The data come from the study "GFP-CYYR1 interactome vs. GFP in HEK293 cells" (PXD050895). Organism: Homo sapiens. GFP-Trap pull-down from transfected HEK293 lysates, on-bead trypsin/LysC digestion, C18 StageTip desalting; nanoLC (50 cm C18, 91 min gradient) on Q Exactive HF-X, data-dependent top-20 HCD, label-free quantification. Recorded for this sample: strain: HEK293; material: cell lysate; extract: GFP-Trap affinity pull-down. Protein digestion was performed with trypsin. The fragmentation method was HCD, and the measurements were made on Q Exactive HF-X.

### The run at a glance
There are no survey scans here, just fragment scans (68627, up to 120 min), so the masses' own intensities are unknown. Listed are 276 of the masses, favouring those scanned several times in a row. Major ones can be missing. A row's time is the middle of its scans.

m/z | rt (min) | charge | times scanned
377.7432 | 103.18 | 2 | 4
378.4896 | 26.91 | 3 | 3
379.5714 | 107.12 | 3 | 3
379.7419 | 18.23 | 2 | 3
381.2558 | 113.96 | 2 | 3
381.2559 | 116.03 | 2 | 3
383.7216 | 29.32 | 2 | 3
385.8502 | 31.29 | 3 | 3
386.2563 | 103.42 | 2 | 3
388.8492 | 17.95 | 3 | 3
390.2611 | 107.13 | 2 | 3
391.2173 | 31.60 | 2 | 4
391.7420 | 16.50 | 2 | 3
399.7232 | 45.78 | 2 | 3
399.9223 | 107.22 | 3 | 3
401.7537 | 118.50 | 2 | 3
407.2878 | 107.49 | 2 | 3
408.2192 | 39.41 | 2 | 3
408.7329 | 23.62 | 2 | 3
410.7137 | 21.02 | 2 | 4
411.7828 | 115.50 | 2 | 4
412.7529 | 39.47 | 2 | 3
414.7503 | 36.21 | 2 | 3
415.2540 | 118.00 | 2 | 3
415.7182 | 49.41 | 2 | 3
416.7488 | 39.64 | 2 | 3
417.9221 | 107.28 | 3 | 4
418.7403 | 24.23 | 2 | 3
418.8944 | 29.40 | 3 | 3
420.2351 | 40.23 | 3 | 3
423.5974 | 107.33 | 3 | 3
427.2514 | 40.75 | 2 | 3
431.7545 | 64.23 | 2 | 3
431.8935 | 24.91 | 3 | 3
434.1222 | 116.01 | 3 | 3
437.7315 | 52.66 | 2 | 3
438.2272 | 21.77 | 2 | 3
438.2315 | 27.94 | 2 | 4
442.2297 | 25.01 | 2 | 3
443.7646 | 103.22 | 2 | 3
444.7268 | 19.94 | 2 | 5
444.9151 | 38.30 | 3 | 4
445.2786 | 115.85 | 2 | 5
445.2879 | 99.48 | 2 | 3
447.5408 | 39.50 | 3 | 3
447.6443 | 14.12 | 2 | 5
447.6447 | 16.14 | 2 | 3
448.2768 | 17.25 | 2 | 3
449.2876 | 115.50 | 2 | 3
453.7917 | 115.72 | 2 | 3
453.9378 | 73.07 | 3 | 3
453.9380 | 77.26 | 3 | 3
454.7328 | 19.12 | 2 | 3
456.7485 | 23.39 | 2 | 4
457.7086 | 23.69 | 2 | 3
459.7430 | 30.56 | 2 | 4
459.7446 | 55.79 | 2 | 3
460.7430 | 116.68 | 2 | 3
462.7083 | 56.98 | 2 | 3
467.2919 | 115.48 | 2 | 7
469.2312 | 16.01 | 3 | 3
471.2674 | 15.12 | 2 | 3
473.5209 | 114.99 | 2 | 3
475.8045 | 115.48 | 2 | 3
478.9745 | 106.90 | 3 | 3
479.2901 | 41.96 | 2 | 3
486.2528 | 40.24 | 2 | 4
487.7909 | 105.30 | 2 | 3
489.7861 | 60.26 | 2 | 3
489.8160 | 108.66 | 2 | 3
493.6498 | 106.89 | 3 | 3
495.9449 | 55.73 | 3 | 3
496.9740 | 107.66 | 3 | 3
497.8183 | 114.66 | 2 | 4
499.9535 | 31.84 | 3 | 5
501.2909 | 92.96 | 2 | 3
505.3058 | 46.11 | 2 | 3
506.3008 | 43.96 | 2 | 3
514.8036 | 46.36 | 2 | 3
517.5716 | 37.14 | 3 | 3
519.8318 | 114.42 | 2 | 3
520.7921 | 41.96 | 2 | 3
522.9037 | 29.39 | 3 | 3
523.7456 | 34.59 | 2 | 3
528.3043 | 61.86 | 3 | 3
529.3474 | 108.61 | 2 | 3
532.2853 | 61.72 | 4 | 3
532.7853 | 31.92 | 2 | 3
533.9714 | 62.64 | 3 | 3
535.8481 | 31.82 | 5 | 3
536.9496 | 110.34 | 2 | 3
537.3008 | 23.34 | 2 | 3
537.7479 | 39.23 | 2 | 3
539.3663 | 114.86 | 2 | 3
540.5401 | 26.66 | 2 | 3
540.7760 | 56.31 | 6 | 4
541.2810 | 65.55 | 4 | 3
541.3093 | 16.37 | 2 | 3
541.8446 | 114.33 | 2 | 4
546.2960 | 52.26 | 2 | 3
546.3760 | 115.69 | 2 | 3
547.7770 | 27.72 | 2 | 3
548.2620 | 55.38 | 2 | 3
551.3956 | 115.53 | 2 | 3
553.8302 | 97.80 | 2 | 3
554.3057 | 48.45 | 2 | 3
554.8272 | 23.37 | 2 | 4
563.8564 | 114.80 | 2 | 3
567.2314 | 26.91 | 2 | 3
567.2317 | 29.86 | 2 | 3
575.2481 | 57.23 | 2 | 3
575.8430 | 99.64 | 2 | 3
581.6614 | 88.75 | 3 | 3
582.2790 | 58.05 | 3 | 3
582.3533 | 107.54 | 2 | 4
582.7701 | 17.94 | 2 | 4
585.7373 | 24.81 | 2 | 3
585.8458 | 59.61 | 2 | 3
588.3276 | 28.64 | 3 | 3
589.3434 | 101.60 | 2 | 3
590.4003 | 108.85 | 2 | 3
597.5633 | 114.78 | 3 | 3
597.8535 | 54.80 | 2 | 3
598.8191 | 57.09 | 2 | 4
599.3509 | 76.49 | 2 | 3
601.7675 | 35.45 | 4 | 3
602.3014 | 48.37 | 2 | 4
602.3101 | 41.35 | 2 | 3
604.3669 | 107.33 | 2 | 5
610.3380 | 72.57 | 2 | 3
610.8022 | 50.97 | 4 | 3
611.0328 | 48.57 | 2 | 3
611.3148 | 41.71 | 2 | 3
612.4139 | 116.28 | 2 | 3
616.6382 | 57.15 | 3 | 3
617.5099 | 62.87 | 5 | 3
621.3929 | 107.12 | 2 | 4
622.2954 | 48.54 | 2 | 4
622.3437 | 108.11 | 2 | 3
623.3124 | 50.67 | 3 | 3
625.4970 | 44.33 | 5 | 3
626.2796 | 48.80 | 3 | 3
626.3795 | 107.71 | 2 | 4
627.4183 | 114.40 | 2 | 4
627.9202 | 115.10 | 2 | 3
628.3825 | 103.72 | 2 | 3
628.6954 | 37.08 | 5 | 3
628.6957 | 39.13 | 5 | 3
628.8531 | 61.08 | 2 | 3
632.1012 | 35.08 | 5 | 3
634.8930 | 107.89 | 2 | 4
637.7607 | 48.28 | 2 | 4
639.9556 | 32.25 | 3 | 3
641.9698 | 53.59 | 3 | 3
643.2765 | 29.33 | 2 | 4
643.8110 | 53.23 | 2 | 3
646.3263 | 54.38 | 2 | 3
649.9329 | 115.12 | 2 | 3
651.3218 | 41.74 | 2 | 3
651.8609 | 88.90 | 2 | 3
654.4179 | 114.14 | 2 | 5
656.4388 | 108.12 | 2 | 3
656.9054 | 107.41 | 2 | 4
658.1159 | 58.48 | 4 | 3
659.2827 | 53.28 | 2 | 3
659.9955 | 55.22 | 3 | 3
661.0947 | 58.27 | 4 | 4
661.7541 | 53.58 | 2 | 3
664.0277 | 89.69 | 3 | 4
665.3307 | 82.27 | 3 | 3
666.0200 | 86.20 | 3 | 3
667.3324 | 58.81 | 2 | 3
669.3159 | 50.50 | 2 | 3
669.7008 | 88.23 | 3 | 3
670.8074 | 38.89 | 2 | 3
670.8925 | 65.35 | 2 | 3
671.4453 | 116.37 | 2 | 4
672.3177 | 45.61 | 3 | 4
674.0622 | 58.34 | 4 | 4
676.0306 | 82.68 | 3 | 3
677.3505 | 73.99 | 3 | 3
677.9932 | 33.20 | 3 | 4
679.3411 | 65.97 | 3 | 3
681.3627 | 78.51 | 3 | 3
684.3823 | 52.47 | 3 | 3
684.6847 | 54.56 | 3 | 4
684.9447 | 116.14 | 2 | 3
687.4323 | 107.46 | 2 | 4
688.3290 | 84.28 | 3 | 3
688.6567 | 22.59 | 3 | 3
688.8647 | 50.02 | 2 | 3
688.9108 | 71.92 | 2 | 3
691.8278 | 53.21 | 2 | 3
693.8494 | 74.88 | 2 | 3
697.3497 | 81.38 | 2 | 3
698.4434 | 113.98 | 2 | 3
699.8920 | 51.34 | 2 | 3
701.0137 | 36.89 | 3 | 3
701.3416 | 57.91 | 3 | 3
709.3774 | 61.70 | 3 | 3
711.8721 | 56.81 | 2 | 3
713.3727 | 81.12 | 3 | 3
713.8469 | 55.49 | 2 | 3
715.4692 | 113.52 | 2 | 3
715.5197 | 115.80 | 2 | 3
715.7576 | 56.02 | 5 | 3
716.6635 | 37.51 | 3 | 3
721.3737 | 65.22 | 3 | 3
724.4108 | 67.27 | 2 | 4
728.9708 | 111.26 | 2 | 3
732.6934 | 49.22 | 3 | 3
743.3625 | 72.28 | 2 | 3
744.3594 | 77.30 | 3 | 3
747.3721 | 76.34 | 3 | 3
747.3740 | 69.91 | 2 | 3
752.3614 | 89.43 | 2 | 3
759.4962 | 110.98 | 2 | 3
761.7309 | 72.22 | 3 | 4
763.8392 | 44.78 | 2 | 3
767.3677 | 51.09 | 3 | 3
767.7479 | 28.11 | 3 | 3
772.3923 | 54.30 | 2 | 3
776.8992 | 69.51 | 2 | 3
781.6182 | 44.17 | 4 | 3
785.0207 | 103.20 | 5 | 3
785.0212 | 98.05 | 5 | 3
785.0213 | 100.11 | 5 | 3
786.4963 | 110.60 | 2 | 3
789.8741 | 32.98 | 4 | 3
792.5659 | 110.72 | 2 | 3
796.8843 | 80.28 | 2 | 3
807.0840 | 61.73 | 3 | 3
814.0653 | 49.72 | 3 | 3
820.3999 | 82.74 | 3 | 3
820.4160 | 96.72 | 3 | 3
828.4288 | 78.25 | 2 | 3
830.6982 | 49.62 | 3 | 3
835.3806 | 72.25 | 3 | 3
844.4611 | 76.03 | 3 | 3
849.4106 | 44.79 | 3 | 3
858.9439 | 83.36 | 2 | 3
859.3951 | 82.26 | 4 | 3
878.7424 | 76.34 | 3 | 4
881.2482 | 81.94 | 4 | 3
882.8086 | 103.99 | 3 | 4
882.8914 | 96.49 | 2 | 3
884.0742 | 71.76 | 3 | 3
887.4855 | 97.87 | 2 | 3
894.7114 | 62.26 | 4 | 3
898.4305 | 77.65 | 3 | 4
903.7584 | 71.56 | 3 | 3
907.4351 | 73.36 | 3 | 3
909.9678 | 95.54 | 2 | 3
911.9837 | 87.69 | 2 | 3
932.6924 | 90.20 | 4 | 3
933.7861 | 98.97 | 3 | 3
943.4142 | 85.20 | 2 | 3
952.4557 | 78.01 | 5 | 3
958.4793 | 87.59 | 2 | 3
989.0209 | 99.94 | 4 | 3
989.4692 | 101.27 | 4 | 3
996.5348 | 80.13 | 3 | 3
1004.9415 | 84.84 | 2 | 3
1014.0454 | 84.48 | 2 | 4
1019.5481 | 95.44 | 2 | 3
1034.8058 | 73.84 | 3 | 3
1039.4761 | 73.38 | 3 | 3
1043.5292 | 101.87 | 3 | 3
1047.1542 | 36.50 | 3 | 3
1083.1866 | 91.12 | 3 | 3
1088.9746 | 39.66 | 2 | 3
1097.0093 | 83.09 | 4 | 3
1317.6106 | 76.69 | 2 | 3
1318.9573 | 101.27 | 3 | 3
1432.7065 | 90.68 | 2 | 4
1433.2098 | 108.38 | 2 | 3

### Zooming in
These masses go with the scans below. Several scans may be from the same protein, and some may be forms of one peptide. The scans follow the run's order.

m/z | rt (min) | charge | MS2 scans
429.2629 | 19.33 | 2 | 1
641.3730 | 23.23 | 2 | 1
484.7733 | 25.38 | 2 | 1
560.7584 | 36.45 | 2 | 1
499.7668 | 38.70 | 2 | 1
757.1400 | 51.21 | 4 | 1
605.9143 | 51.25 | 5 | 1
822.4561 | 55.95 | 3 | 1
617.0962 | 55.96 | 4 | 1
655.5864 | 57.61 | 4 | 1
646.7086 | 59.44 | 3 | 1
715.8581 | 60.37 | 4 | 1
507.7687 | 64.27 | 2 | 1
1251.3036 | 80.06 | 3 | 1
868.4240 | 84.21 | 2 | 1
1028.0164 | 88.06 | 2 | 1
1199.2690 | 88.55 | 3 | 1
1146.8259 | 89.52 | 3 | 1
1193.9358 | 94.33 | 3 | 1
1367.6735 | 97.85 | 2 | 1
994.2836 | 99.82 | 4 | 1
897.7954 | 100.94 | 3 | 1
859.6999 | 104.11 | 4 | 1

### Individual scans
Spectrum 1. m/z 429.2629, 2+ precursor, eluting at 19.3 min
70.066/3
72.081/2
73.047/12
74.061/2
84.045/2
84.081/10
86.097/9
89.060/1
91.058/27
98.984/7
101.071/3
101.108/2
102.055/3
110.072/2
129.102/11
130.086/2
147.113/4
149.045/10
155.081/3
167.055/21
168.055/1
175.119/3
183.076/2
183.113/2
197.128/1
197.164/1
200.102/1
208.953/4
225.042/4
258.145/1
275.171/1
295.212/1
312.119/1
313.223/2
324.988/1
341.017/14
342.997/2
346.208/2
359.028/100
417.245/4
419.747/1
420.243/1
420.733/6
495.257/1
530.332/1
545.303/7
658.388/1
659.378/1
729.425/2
Proposed sequence: KAIPSSVR (confidence 90%)
Source protein: Disks large-associated protein 5 (DLGAP5, Q15398)
Fragment matches: 70.066 imm P, 72.081 imm V, 84.081 imm K-NH3, 86.097 imm L/I, 101.108 a(1), 175.119 y(1), 183.113 b(2)-NH3, 197.128 b(4)-NH3 2+, 295.212 b(3)-H2O, 313.223 b(3), 545.303 y(5), 658.388 y(6), 729.425 y(7)

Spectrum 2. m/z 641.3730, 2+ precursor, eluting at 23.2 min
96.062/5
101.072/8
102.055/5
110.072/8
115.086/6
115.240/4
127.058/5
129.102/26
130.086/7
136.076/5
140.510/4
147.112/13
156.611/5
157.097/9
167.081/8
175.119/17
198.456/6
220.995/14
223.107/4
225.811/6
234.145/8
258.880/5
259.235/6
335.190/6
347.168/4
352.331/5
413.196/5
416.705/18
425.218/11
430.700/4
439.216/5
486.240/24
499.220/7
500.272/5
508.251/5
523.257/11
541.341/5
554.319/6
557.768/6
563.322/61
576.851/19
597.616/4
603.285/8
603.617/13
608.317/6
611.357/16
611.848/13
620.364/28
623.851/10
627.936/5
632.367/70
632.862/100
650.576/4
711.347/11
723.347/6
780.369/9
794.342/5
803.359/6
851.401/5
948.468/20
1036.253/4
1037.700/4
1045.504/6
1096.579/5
Proposed sequence: EREAVRPGVLR (confidence 90%)
Source protein: 2-aminoethanethiol dioxygenase (ADO, Q96SZ5)
Fragment matches: 102.055 a(1), 175.119 y(1), 486.240 b(4), 541.341 y(5), 554.319 b(10) 2+, 576.851 y(10) 2+, 632.367 p-H2O 2+, 632.862 p-NH3 2+

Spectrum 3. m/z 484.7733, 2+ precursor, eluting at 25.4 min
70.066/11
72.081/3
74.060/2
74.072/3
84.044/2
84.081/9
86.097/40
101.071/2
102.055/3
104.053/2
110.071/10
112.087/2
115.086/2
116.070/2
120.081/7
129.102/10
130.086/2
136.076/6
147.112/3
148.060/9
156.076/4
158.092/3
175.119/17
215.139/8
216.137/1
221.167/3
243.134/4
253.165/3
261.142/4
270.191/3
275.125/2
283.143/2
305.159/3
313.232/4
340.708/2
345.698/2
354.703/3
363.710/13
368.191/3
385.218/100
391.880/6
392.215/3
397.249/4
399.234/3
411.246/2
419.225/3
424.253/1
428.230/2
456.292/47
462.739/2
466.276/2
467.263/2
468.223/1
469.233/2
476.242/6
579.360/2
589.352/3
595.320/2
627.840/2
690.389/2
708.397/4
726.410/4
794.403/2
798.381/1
Proposed sequence: IEHSKLLE (confidence 99%)
Source protein: m-AAA protease-interacting protein 1, mitochondrial (MAIP1, Q8WWC4)
Fragment matches: 84.044 imm E-H2O, 84.081 imm K-NH3, 86.097 imm L/I, 102.055 imm E, 110.071 imm H, 148.060 y(1), 215.139 a(2), 243.134 b(2), 261.142 y(2), 345.698 b(6)-H2O 2+, 354.703 b(6) 2+, 363.710 y(6) 2+, 411.246 b(7) 2+, 419.225 y(7)-H2O 2+, 428.230 y(7) 2+, 466.276 internal HSKL, 589.352 y(5), 595.320 b(5), 690.389 b(6)-H2O, 708.397 b(6), 726.410 y(6)

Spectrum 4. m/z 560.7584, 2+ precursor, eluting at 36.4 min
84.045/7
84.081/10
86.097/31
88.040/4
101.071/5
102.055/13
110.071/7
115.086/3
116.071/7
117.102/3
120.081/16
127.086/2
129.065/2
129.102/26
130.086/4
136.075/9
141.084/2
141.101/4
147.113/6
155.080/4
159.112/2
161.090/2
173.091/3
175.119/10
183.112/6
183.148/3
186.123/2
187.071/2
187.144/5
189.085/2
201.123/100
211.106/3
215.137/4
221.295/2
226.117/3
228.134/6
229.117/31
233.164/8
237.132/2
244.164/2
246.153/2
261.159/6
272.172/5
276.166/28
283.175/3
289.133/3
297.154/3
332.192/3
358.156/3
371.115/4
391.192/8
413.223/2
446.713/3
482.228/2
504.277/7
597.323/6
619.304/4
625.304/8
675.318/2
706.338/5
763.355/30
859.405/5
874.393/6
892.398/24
Proposed sequence: DLEGSDIDTR (confidence 99%)
Source protein: Exportin-2 (CSE1L, P55060)
Fragment matches: 84.045 imm E-H2O, 86.097 imm L/I, 88.040 a(1), 102.055 imm E, 175.119 y(1), 187.071 internal EG, 201.123 a(2), 211.106 b(2)-H2O, 229.117 b(2), 276.166 y(2), 358.156 b(3), 391.192 y(3), 504.277 y(4), 619.304 y(5), 706.338 y(6), 763.355 y(7), 874.393 y(8)-H2O, 892.398 y(8)

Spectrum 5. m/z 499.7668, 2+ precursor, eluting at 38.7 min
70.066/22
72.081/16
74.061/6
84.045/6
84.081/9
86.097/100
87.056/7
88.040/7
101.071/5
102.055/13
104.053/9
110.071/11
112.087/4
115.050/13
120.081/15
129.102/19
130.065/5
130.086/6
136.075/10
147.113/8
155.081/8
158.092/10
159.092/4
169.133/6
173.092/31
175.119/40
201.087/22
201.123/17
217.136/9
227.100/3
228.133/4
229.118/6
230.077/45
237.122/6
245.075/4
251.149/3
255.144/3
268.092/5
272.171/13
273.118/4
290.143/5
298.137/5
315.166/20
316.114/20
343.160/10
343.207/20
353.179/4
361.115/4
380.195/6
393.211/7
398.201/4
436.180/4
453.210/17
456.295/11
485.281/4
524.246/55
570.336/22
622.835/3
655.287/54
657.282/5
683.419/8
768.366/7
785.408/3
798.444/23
Proposed sequence: AEDLNIAPR (confidence 99%)
Source protein: 2-aminoethanethiol dioxygenase (ADO, Q96SZ5)
Fragment matches: 70.066 imm P, 84.045 imm E-H2O, 86.097 imm L/I, 87.056 imm N, 88.040 imm D, 102.055 imm E, 112.087 imm R-NH3, 158.092 y(1)-NH3, 173.092 a(2), 175.119 y(1), 201.087 b(2), 201.123 internal DL-CO, 228.133 internal LN, 229.118 internal DL, 245.075 internal ED, 255.144 y(2)-NH3, 272.171 y(2), 316.114 b(3), 343.207 y(3), 456.295 y(4), 570.336 y(5), 683.419 y(6), 798.444 y(7)
Probable co-eluting peptide: GGDLMAYDR [z=2] - 115.050 b(2), 230.077 b(3), 290.143 y(2), 343.160 b(4), 453.210 y(3), 524.246 y(4), 655.287 y(5), 768.366 y(6)

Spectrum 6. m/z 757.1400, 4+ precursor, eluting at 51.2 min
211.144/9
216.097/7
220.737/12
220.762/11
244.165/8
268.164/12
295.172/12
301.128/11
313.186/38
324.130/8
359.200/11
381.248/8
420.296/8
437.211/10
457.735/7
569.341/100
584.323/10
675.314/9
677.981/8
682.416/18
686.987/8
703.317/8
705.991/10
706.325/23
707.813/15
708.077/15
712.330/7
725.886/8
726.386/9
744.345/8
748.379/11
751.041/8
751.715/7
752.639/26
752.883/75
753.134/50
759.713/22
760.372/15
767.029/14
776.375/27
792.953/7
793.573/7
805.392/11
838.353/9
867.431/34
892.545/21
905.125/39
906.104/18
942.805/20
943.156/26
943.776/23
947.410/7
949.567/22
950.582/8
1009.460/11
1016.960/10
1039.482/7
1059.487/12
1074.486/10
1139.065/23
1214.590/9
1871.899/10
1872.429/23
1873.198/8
Proposed sequence: QAILGEHPSSFRHDGYGSHGPLLPLPSR (confidence 90%)
Source protein: Heterogeneous nuclear ribonucleoprotein L-like (HNRNPLL, Q8WVV9)
Fragment matches: 211.144 internal PL, 268.164 internal GPL, 295.172 b(3)-H2O, 313.186 b(3), 359.200 y(3), 381.248 internal GPLL, 437.211 internal LGEH, 569.341 y(5), 682.416 y(6), 725.886 y(14) 2+, 726.386 y(14) 2+ isotope, 744.345 b(21) 3+, 752.639 p-H2O 4+, 752.883 p-NH3 4+, 753.134 p-NH3 4+ isotope, 759.713 y(21) 3+, 805.392 y(22) 3+, 867.431 y(24) 3+, 892.545 y(8), 905.125 y(25) 3+, 942.805 y(26) 3+, 949.567 y(9), 1139.065 y(21) 2+

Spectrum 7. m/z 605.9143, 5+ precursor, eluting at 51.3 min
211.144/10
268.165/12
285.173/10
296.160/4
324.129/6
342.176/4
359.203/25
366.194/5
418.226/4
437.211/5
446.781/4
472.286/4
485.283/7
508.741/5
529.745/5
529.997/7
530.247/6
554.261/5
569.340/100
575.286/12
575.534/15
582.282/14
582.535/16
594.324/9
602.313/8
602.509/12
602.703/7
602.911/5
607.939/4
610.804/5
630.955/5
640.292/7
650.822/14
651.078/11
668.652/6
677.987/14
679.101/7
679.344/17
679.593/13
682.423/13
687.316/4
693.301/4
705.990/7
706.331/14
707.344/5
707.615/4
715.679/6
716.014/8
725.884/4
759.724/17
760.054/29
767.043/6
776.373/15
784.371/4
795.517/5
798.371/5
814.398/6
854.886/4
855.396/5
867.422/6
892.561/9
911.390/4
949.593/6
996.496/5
The same neutral mass as scan 6, at another charge and at about the same time. Shared peaks include that scan's y(3), y(5), y(6), y(8), y(14) 2+, y(21) 3+ and y(24) 3+.
Proposed sequence: QAILGEHPSSFRHDGYGSHGPLLPLPSR (confidence 90%)
Source protein: Heterogeneous nuclear ribonucleoprotein L-like (HNRNPLL, Q8WVV9)
Fragment matches: 211.144 internal PL, 268.165 internal GPL, 285.173 y(5) 2+, 296.160 b(3)-NH3, 324.129 internal GEH, 342.176 y(3)-NH3, 359.203 y(3), 366.194 b(7)-H2O 2+, 437.211 internal LGEH, 446.781 y(8) 2+, 472.286 y(4), 569.340 y(5), 575.286 b(11)-H2O 2+, 594.324 b(6)-H2O, 602.313 p-H2O 5+, 602.509 p-NH3 5+, 682.423 y(6), 725.884 y(14) 2+, 759.724 y(21) 3+, 760.054 y(21) 3+ isotope, 795.517 y(7), 867.422 y(24) 3+, 892.561 y(8), 949.593 y(9)

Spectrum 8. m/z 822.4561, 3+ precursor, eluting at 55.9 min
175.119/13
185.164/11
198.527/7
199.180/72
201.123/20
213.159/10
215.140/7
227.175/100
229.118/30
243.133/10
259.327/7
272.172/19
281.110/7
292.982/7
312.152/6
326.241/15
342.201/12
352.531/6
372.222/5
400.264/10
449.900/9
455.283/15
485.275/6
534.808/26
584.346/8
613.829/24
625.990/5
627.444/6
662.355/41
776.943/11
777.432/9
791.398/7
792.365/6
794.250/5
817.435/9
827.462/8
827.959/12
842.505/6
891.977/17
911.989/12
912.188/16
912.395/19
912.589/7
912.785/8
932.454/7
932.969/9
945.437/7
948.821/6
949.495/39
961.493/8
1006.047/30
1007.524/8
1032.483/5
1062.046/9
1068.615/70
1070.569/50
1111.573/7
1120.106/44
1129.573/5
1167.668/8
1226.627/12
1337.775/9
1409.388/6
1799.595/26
Proposed sequence: ILVELDETSQGLVPEKTNVKPR (confidence 99%)
Source protein: Disks large-associated protein 5 (DLGAP5, Q15398)
Fragment matches: 175.119 y(1), 185.164 internal LV-CO, 199.180 a(2), 201.123 internal VE-CO, 213.159 internal LV, 227.175 b(2), 229.118 internal VE, 243.133 internal EL, 272.172 y(2), 326.241 b(3), 342.201 internal LVE, 400.264 y(3), 455.283 b(4), 534.808 y(9) 2+, 584.346 y(10) 2+, 776.943 y(14) 2+, 827.462 y(15) 2+, 827.959 y(15) 2+ isotope, 842.505 y(7), 891.977 y(16) 2+, 949.495 y(17) 2+, 1006.047 y(18) 2+, 1062.046 y(19)-NH3 2+, 1068.615 y(9), 1070.569 y(19) 2+, 1111.573 b(10)-NH3, 1120.106 y(20) 2+, 1167.668 y(10), 1337.775 y(12)

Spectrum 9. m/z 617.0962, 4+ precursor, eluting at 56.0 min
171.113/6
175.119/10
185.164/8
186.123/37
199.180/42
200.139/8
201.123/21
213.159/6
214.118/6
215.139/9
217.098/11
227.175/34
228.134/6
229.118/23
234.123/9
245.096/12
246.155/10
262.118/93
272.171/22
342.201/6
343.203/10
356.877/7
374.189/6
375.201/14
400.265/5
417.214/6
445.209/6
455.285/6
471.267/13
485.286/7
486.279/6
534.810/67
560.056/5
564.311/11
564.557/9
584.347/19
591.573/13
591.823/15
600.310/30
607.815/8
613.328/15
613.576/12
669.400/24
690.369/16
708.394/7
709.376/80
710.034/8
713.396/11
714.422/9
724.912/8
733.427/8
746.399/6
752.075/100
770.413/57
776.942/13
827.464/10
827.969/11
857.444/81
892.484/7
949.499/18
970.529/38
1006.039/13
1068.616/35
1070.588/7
Same neutral mass as scan 8, in a different charge state and at about the same time. Shared peaks include scan 8's y(3), y(9), y(9) 2+, y(10) 2+, y(14) 2+, y(15) 2+, y(17) 2+ and y(18) 2+.
Proposed sequence: ILVELDETSQGLVPEKTNVKPR (confidence 99%)
Source protein: Disks large-associated protein 5 (DLGAP5, Q15398)
Fragment matches: 175.119 y(1), 199.180 a(2), 227.175 b(2), 272.171 y(2), 342.201 internal LVE, 356.877 y(9) 3+, 400.265 y(3), 455.285 b(4), 486.279 y(8) 2+, 534.810 y(9) 2+, 584.347 y(10) 2+, 669.400 y(12) 2+, 714.422 y(6), 724.912 y(13)-NH3 2+, 733.427 y(13) 2+, 776.942 y(14) 2+, 827.464 y(15) 2+, 827.969 y(15) 2+ isotope, 949.499 y(17) 2+, 1006.039 y(18) 2+, 1068.616 y(9)

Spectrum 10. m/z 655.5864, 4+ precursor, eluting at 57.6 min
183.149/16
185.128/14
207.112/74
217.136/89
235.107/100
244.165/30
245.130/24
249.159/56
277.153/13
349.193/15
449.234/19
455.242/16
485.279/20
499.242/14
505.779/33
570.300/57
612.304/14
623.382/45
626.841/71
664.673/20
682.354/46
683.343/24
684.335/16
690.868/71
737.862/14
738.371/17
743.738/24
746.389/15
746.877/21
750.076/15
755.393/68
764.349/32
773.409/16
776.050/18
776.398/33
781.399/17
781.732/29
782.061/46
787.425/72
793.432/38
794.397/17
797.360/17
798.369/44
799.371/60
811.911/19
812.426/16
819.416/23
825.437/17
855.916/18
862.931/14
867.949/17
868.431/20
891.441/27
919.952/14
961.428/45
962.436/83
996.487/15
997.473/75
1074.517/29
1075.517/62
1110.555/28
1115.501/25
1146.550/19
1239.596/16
Proposed sequence: YLNRFSSELEQIELHNSIRDR (confidence 99%)
Source protein: Translation machinery-associated protein 16 (TMA16, Q96EY4)
Fragment matches: 249.159 a(2), 277.153 b(2), 449.234 y(7) 2+, 499.242 b(8) 2+, 505.779 y(8) 2+, 570.300 y(9) 2+, 626.841 y(10) 2+, 682.354 y(11)-NH3 2+, 684.335 b(11) 2+, 690.868 y(11) 2+, 746.389 y(12)-H2O 2+, 746.877 y(12)-NH3 2+, 755.393 y(12) 2+, 781.399 b(6), 781.732 y(19) 3+, 782.061 y(19) 3+ isotope, 819.416 y(20) 3+, 867.949 y(14)-NH3 2+, 868.431 b(7), 997.473 b(8), 1110.555 b(9), 1239.596 b(10)

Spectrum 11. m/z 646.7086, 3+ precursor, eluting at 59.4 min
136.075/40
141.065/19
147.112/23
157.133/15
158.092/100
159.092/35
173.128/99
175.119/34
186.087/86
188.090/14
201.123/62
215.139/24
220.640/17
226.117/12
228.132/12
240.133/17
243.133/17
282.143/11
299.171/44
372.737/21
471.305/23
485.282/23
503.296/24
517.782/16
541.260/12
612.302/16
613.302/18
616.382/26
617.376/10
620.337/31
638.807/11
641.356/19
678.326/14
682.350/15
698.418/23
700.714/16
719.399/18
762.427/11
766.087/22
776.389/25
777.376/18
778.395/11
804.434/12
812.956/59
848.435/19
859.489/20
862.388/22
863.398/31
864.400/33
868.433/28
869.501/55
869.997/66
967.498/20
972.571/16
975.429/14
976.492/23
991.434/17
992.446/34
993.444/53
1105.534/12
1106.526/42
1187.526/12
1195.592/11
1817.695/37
Proposed sequence: SLLTQLRAEDLNIAPRK (confidence 90%)
Source protein: 2-aminoethanethiol dioxygenase (ADO, Q96SZ5)
Fragment matches: 147.112 y(1), 173.128 a(2), 201.123 b(2), 299.171 internal NIA, 471.305 y(4), 698.418 y(6), 762.427 y(13) 2+, 804.434 y(14)-NH3 2+, 812.956 y(14) 2+, 869.501 y(15) 2+, 869.997 y(15) 2+ isotope

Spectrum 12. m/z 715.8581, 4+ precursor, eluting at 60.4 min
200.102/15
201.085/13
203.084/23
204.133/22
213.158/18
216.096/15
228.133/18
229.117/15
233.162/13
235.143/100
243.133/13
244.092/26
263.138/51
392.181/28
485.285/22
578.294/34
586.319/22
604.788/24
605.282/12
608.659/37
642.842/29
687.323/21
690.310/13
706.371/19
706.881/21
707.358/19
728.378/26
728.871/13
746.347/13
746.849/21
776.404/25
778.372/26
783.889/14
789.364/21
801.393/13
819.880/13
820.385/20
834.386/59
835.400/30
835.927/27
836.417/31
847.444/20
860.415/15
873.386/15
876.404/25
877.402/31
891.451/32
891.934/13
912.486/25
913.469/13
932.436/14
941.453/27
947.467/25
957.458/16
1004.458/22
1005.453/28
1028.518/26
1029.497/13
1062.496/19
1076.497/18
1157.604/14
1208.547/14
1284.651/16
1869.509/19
Proposed sequence: MAAERGAFIDQSQSLNIHIAEPNYGK (confidence 99%)
Source protein: Ribonucleoside-diphosphate reductase large subunit (RRM1, P23921)
Fragment matches: 203.084 b(2), 204.133 y(2), 578.294 y(5), 687.323 b(7), 690.310 y(6)-NH3, 728.378 y(13) 2+, 746.849 b(14) 2+, 778.372 y(7), 783.889 y(14)-NH3 2+, 834.386 b(8), 835.927 y(15) 2+, 860.415 b(16) 2+, 891.451 y(8), 947.467 b(9), 957.458 y(17) 2+, 1028.518 y(9), 1062.496 b(10)

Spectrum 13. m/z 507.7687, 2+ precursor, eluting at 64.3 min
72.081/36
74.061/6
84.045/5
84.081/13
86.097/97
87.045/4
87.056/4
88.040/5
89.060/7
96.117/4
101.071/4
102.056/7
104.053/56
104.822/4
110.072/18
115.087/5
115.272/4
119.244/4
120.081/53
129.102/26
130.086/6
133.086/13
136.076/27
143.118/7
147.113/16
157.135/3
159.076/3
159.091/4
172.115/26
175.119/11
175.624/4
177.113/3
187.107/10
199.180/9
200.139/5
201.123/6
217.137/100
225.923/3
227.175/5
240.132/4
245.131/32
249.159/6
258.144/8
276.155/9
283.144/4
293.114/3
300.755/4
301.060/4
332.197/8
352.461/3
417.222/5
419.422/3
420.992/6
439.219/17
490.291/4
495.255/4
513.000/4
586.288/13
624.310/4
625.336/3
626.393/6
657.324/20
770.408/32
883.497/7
Proposed sequence: MLLAFYEK (confidence 99%)
Source protein: Fucose-1-phosphate guanylyltransferase (FPGT, O14772)
Fragment matches: 84.045 imm E-H2O, 84.081 imm K-NH3, 86.097 imm L/I, 102.056 imm E, 104.053 imm M, 120.081 imm F, 129.102 y(1)-H2O, 130.086 y(1)-NH3, 136.076 imm Y, 147.113 y(1), 199.180 internal LL-CO, 217.137 a(2), 227.175 internal LL, 245.131 b(2), 258.144 y(2)-H2O, 276.155 y(2), 293.114 internal YE, 332.197 internal LAF, 439.219 y(3), 586.288 y(4), 657.324 y(5), 770.408 y(6), 883.497 y(7)

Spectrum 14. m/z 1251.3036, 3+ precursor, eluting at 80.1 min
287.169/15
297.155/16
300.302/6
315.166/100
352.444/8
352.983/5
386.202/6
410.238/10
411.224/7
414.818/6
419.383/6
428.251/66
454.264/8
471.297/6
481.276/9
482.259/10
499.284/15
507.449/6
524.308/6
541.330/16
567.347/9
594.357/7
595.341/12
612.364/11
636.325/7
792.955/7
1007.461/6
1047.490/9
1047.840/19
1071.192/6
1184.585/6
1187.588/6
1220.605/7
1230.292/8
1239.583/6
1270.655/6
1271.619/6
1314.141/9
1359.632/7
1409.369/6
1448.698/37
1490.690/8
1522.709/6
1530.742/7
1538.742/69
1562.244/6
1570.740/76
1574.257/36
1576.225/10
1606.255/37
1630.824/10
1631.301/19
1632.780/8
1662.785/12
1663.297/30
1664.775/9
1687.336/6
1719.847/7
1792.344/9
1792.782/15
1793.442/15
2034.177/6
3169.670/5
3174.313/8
Proposed sequence: NSLLIAPM(ox)PTASTAQILGNNESIEPYTSNIYTRR (confidence 90%)
Source protein: Ribonucleoside-diphosphate reductase large subunit (RRM1, P23921)
Fragment matches: 287.169 a(3), 297.155 b(3)-H2O, 315.166 b(3), 410.238 b(4)-H2O, 411.224 b(4)-NH3, 428.251 b(4), 524.308 b(5)-NH3, 541.330 b(5), 594.357 b(6)-H2O, 595.341 y(4), 612.364 b(6), 1007.461 y(17) 2+, 1184.585 y(20) 2+, 1270.655 y(10), 1314.141 y(23) 2+, 1448.698 y(26) 2+, 1562.244 y(28)-NH3 2+, 1570.740 y(28) 2+, 1606.255 y(29) 2+, 1630.824 y(30)-CH4SO 2+, 1662.785 y(30) 2+, 1663.297 y(30) 2+ isotope

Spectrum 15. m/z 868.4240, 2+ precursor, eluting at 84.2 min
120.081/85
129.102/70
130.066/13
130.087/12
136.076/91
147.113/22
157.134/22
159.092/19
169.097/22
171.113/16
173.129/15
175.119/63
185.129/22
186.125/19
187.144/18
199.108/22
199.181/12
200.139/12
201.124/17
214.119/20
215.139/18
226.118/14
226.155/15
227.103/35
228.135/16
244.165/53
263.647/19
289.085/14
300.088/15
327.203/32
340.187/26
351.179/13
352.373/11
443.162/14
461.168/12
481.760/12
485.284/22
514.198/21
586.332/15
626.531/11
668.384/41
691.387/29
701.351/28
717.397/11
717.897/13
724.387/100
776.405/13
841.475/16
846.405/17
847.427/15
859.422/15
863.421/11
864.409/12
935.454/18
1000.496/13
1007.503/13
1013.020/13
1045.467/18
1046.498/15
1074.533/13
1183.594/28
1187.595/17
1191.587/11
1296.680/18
Proposed sequence: (ac)-MDATALERDAVQFAR (confidence 90%)
Source protein: Calpain-7 (CAPN7, Q9Y6W3)
Fragment matches: 120.081 imm F, 175.119 y(1), 289.085 b(2), 443.162 b(4)-H2O, 461.168 b(4), 481.760 y(8) 2+, 514.198 b(5)-H2O, 691.387 y(6), 724.387 y(13) 2+, 859.422 p-H2O 2+, 1045.467 b(9), 1074.533 y(9)-NH3, 1187.595 y(10)-NH3

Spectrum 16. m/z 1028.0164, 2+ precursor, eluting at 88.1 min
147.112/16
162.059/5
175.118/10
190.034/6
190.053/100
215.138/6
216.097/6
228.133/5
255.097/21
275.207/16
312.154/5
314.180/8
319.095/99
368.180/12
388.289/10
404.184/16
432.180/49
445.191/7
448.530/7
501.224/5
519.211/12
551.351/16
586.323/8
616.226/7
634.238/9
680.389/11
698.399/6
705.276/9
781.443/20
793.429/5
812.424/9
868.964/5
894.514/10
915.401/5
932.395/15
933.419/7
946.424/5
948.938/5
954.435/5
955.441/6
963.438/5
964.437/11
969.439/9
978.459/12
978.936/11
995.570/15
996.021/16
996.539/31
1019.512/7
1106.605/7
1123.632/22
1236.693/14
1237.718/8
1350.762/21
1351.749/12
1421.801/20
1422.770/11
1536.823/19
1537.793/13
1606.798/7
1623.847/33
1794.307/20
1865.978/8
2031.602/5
Proposed sequence: (ac)-M(ox)ELSDANLQTLTEYLKK (confidence 99%)
Source protein: Exportin-2 (CSE1L, P55060)
Fragment matches: 147.112 y(1), 162.059 a(1), 190.053 b(1), 215.138 internal TL, 228.133 internal NL, 255.097 b(2)-CH4SO, 275.207 y(2), 319.095 b(2), 368.180 b(3)-CH4SO, 388.289 y(3), 404.184 a(3), 432.180 b(3), 445.191 internal ELSD, 519.211 b(4), 551.351 y(4), 616.226 b(5)-H2O, 634.238 b(5), 680.389 y(5), 705.276 b(6), 781.443 y(6), 812.424 y(14) 2+, 868.964 y(15) 2+, 894.514 y(7), 932.395 b(8), 995.570 y(8), 996.021 p-CH4SO 2+, 1019.512 p-NH3 2+, 1106.605 y(9)-NH3, 1123.632 y(9), 1350.762 y(11), 1421.801 y(12), 1536.823 y(13), 1623.847 y(14), 1865.978 y(16)

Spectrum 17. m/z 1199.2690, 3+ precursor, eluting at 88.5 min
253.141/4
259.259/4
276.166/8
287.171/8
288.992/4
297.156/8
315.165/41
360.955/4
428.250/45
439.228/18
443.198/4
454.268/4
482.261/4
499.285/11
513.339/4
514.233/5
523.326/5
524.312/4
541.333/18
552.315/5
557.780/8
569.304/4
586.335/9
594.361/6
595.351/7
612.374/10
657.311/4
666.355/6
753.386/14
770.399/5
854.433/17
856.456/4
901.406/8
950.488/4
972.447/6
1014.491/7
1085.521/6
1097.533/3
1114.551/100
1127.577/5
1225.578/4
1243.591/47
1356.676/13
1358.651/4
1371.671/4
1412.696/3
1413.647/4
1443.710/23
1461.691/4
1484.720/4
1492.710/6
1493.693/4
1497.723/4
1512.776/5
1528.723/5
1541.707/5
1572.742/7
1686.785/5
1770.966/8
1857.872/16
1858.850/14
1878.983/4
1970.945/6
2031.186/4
Relative to scan 14, this peptide measures about 156.10 Da lighter. Recurring here: scan 14's b(3), b(4), b(5) and b(6). Moved by the same mass, divided by the ion's charge: that scan's y(4) to 439.228 (y(3) here), y(10) to 1114.551 (y(9) here), y(28) 2+ to 1492.710 (y(27) 2+ here).
Proposed sequence: NSLLIAPM(ox)PTASTAQILGNNESIEPYTSNIYTR (confidence 99%)
Source protein: Ribonucleoside-diphosphate reductase large subunit (RRM1, P23921)
Fragment matches: 276.166 y(2), 287.171 a(3), 297.156 b(3)-H2O, 315.165 b(3), 428.250 b(4), 439.228 y(3), 443.198 internal PM(ox)PT, 513.339 a(5), 514.233 internal PM(ox)PTA, 523.326 b(5)-H2O, 524.312 b(5)-NH3, 541.333 b(5), 552.315 y(4), 557.780 y(9) 2+, 594.361 b(6)-H2O, 612.374 b(6), 666.355 y(5), 753.386 y(6), 854.433 y(7), 856.456 b(8), 1097.533 y(9)-NH3, 1114.551 y(9), 1225.578 y(10)-H2O, 1243.591 y(10), 1356.676 y(11), 1443.710 y(12), 1492.710 y(27) 2+, 1512.776 b(15), 1572.742 y(13), 1686.785 y(14), 1857.872 y(16), 1970.945 y(17)

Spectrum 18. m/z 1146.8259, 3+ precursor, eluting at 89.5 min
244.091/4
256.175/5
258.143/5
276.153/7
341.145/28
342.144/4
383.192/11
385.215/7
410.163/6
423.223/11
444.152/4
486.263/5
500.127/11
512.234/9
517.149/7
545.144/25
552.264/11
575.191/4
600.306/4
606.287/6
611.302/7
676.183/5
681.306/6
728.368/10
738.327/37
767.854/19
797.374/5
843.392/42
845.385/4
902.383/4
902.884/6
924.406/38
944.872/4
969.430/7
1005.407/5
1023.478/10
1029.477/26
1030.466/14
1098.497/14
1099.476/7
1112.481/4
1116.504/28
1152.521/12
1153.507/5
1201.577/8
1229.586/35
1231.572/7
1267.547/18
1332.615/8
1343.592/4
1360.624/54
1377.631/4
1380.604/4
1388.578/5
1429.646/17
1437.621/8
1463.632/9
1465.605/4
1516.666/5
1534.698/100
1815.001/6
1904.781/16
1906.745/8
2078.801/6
Proposed sequence: no confident match

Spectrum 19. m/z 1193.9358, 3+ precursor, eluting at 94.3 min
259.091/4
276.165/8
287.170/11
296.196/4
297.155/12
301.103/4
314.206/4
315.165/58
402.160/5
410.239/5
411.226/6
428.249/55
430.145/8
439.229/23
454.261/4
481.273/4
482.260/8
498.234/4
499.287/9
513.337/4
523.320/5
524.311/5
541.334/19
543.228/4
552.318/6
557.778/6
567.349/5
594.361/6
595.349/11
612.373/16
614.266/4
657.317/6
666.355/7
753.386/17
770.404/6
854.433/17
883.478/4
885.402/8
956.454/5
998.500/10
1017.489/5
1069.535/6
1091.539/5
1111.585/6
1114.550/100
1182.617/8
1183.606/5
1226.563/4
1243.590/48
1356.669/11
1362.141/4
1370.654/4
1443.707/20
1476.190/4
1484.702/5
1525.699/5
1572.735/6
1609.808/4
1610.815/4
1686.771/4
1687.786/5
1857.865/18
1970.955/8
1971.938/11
Relative to scan 17, the neutral mass is about 16.00 Da lighter. The peaks in common include scan 17's y(9) 2+, y(10), y(11), y(12), y(13), y(14), y(16) and y(17). Shifted by that mass, divided by the ion's charge: that scan's y(27) 2+ to 1484.702.
Proposed sequence: NSLLIAPMPTASTAQILGNNESIEPYTSNIYTR (confidence 99%)
Source protein: Ribonucleoside-diphosphate reductase large subunit (RRM1, P23921)
Fragment matches: 276.165 y(2), 287.170 a(3), 296.196 internal SLL-H2O, 297.155 b(3)-H2O, 314.206 internal SLL, 315.165 b(3), 410.239 b(4)-H2O, 411.226 b(4)-NH3, 428.249 b(4), 439.229 y(3), 498.234 internal PMPTA, 513.337 a(5), 523.320 b(5)-H2O, 524.311 b(5)-NH3, 541.334 b(5), 552.318 y(4), 557.778 y(9) 2+, 594.361 b(6)-H2O, 595.349 b(6)-NH3, 612.373 b(6), 666.355 y(5), 753.386 y(6), 854.433 y(7), 1017.489 y(8), 1114.550 y(9), 1226.563 y(10)-NH3, 1243.590 y(10), 1356.669 y(11), 1362.141 y(25)-NH3 2+, 1370.654 y(25) 2+, 1443.707 y(12), 1476.190 y(27)-NH3 2+, 1484.702 y(27) 2+, 1572.735 y(13), 1686.771 y(14), 1687.786 y(14) isotope, 1857.865 y(16), 1970.955 y(17)

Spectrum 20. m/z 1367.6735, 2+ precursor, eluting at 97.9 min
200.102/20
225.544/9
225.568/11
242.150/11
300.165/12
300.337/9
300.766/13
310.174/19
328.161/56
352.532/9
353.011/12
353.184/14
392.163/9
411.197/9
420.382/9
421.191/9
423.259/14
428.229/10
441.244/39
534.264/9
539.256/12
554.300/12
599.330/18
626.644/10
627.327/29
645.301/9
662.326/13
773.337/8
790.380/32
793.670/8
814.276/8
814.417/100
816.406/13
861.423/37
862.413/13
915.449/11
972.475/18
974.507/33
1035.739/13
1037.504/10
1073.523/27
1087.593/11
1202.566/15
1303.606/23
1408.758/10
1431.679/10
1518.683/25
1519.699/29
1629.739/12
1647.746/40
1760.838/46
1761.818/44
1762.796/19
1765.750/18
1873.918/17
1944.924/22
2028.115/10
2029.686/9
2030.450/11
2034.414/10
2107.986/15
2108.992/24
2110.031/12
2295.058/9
Proposed sequence: AQQLWYAIIESQTETGTPYMLYK (confidence 99%)
Source protein: Ribonucleoside-diphosphate reductase large subunit (RRM1, P23921)
Fragment matches: 200.102 b(2), 242.150 internal QL, 300.165 a(3), 310.174 y(2), 328.161 b(3), 392.163 internal PYM, 423.259 y(3), 428.229 internal QLW, 441.244 b(4), 554.300 y(4), 599.330 a(5), 627.327 b(5), 790.380 b(6), 814.417 y(6), 861.423 b(7), 915.449 y(7), 972.475 y(8), 974.507 b(8), 1073.523 y(9), 1087.593 b(9), 1202.566 y(10), 1303.606 y(11), 1431.679 y(12), 1629.739 y(14)-H2O, 1647.746 y(14), 1760.838 y(15), 1873.918 y(16), 1944.924 y(17), 2107.986 y(18), 2108.992 y(18) isotope, 2295.058 b(20)-NH3

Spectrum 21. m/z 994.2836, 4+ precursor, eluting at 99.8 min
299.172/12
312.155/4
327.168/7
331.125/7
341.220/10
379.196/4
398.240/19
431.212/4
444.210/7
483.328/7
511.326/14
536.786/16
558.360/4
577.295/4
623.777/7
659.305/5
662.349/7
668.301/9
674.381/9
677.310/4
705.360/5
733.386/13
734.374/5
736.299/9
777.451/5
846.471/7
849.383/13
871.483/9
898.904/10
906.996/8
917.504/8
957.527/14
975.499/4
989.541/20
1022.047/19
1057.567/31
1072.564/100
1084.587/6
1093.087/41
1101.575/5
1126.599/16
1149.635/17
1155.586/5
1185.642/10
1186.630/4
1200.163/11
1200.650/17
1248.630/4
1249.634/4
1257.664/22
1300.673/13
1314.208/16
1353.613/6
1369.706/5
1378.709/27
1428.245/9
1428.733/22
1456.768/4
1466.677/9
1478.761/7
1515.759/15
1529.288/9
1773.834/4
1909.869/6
Proposed sequence: VIQGLYSGVTTVELDTLAAETAATLTTKHPDYAILAAR (confidence 99%)
Source protein: Ribonucleoside-diphosphate reductase large subunit (RRM1, P23921)
Fragment matches: 299.172 internal IQG, 341.220 b(3), 398.240 b(4), 431.212 internal TTVE, 483.328 a(5), 511.326 b(5), 674.381 b(6), 777.451 y(7), 871.483 y(16) 2+, 906.996 y(17) 2+, 917.504 b(9), 957.527 y(18) 2+, 989.541 y(9), 1022.047 y(19) 2+, 1057.567 y(20) 2+, 1084.587 y(21)-NH3 2+, 1093.087 y(21) 2+, 1101.575 b(11)-H2O, 1126.599 y(10), 1149.635 y(22) 2+, 1200.163 y(23) 2+, 1200.650 b(12)-H2O, 1257.664 y(24) 2+, 1314.208 y(25) 2+, 1369.706 y(26)-H2O 2+, 1378.709 y(26) 2+, 1428.245 y(27) 2+, 1456.768 y(13), 1478.761 y(28) 2+, 1529.288 y(29) 2+

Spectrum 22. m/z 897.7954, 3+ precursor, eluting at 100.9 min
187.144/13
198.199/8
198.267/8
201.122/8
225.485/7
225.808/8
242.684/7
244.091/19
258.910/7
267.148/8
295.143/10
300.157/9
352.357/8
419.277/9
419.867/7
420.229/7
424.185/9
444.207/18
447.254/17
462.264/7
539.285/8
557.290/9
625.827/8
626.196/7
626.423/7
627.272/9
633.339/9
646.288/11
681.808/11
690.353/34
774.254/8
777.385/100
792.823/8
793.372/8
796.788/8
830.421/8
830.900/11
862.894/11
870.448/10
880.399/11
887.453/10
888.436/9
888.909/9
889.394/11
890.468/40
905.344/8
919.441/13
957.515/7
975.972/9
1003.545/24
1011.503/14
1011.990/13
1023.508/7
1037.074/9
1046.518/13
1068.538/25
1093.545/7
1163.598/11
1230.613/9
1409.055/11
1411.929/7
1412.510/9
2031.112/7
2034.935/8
Proposed sequence: SLQDIIAILGM(ox)DELSEEDKLTVSR (confidence 90%)
Source protein: ATP synthase F(1) complex subunit beta, mitochondrial (ATP5F1B, P06576)
Fragment matches: 201.122 b(2), 444.207 b(4), 462.264 y(4), 557.290 b(5), 830.900 y(15)-CH4SO 2+, 862.894 y(15) 2+, 919.441 y(16) 2+, 1011.503 y(18) 2+

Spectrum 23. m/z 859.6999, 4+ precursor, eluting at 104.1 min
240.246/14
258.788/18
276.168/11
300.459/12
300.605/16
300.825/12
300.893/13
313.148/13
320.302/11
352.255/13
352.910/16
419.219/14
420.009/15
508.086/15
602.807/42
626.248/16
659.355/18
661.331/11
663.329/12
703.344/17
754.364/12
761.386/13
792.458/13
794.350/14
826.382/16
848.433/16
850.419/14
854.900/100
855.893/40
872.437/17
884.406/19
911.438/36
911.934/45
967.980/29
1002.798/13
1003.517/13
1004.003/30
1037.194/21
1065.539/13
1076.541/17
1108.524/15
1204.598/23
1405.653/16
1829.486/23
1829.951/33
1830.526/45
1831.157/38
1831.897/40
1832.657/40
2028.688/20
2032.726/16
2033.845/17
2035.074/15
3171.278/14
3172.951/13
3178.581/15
Proposed sequence: ILQDYKSLQDIIAILGMDELSEEDKLTVSR (confidence 90%)
Source protein: ATP synthase F(1) complex subunit beta, mitochondrial (ATP5F1B, P06576)
Fragment matches: 602.807 b(10) 2+, 659.355 b(11) 2+, 703.344 y(12) 2+, 826.382 y(14) 2+, 848.433 b(7), 854.900 y(15) 2+, 911.438 y(16) 2+, 911.934 y(16) 2+ isotope, 967.980 y(17) 2+, 1003.517 y(18) 2+, 1076.541 y(9), 1204.598 b(10)

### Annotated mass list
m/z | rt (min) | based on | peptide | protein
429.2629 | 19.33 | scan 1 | KAIPSSVR | DLGAP5
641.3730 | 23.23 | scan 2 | EREAVRPGVLR | ADO
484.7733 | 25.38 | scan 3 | IEHSKLLE | MAIP1
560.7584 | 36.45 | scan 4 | DLEGSDIDTR | CSE1L
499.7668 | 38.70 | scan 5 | AEDLNIAPR | ADO
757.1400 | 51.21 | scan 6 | QAILGEHPSSFRHDGYGSHGPLLPLPSR | HNRNPLL
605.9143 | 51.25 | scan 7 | QAILGEHPSSFRHDGYGSHGPLLPLPSR | HNRNPLL
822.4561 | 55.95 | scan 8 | ILVELDETSQGLVPEKTNVKPR | DLGAP5
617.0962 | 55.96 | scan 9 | ILVELDETSQGLVPEKTNVKPR | DLGAP5
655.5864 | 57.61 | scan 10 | YLNRFSSELEQIELHNSIRDR | TMA16
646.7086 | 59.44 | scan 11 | SLLTQLRAEDLNIAPRK | ADO
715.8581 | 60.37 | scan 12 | MAAERGAFIDQSQSLNIHIAEPNYGK | RRM1
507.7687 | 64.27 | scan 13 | MLLAFYEK | FPGT
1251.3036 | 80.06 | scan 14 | NSLLIAPM(ox)PTASTAQILGNNESIEPYTSNIYTRR | RRM1
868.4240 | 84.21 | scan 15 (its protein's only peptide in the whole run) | (ac)-MDATALERDAVQFAR | CAPN7 (rests on one peptide)
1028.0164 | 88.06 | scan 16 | (ac)-M(ox)ELSDANLQTLTEYLKK | CSE1L
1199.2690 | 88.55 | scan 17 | NSLLIAPM(ox)PTASTAQILGNNESIEPYTSNIYTR | RRM1
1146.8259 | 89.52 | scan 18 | unassigned | -
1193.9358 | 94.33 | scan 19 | NSLLIAPMPTASTAQILGNNESIEPYTSNIYTR | RRM1
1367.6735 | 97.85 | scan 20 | AQQLWYAIIESQTETGTPYMLYK | RRM1
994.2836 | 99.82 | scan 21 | VIQGLYSGVTTVELDTLAAETAATLTTKHPDYAILAAR | RRM1
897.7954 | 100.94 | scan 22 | SLQDIIAILGM(ox)DELSEEDKLTVSR | ATP5F1B
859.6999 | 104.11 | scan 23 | ILQDYKSLQDIIAILGMDELSEEDKLTVSR | ATP5F1B

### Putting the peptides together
- Scans 1, 8 and 9: 2 peptides of Disks large-associated protein 5 (DLGAP5, Q15398). These scans cover residues 59-80 and 144-151 of its 846 residues.
- Scans 2, 5 and 11: 3 peptides of 2-aminoethanethiol dioxygenase (ADO, Q96SZ5). These scans cover residues 56-72 and 161-171 of its 270 residues.
- Scans 4 and 16: 2 peptides of Exportin-2 (CSE1L, P55060). These scans cover residues 1-17 and 373-382 of its 971 residues.
- Scans 12, 14, 17, 19, 20 and 21: 5 peptides of Ribonucleoside-diphosphate reductase large subunit (RRM1, P23921). These scans cover residues 43-80, 386-408, 595-628 and 694-719 of its 792 residues.
- Scans 22 and 23: 2 peptides of ATP synthase F(1) complex subunit beta, mitochondrial (ATP5F1B, P06576). These scans cover residues 427-456 of its 529 residues.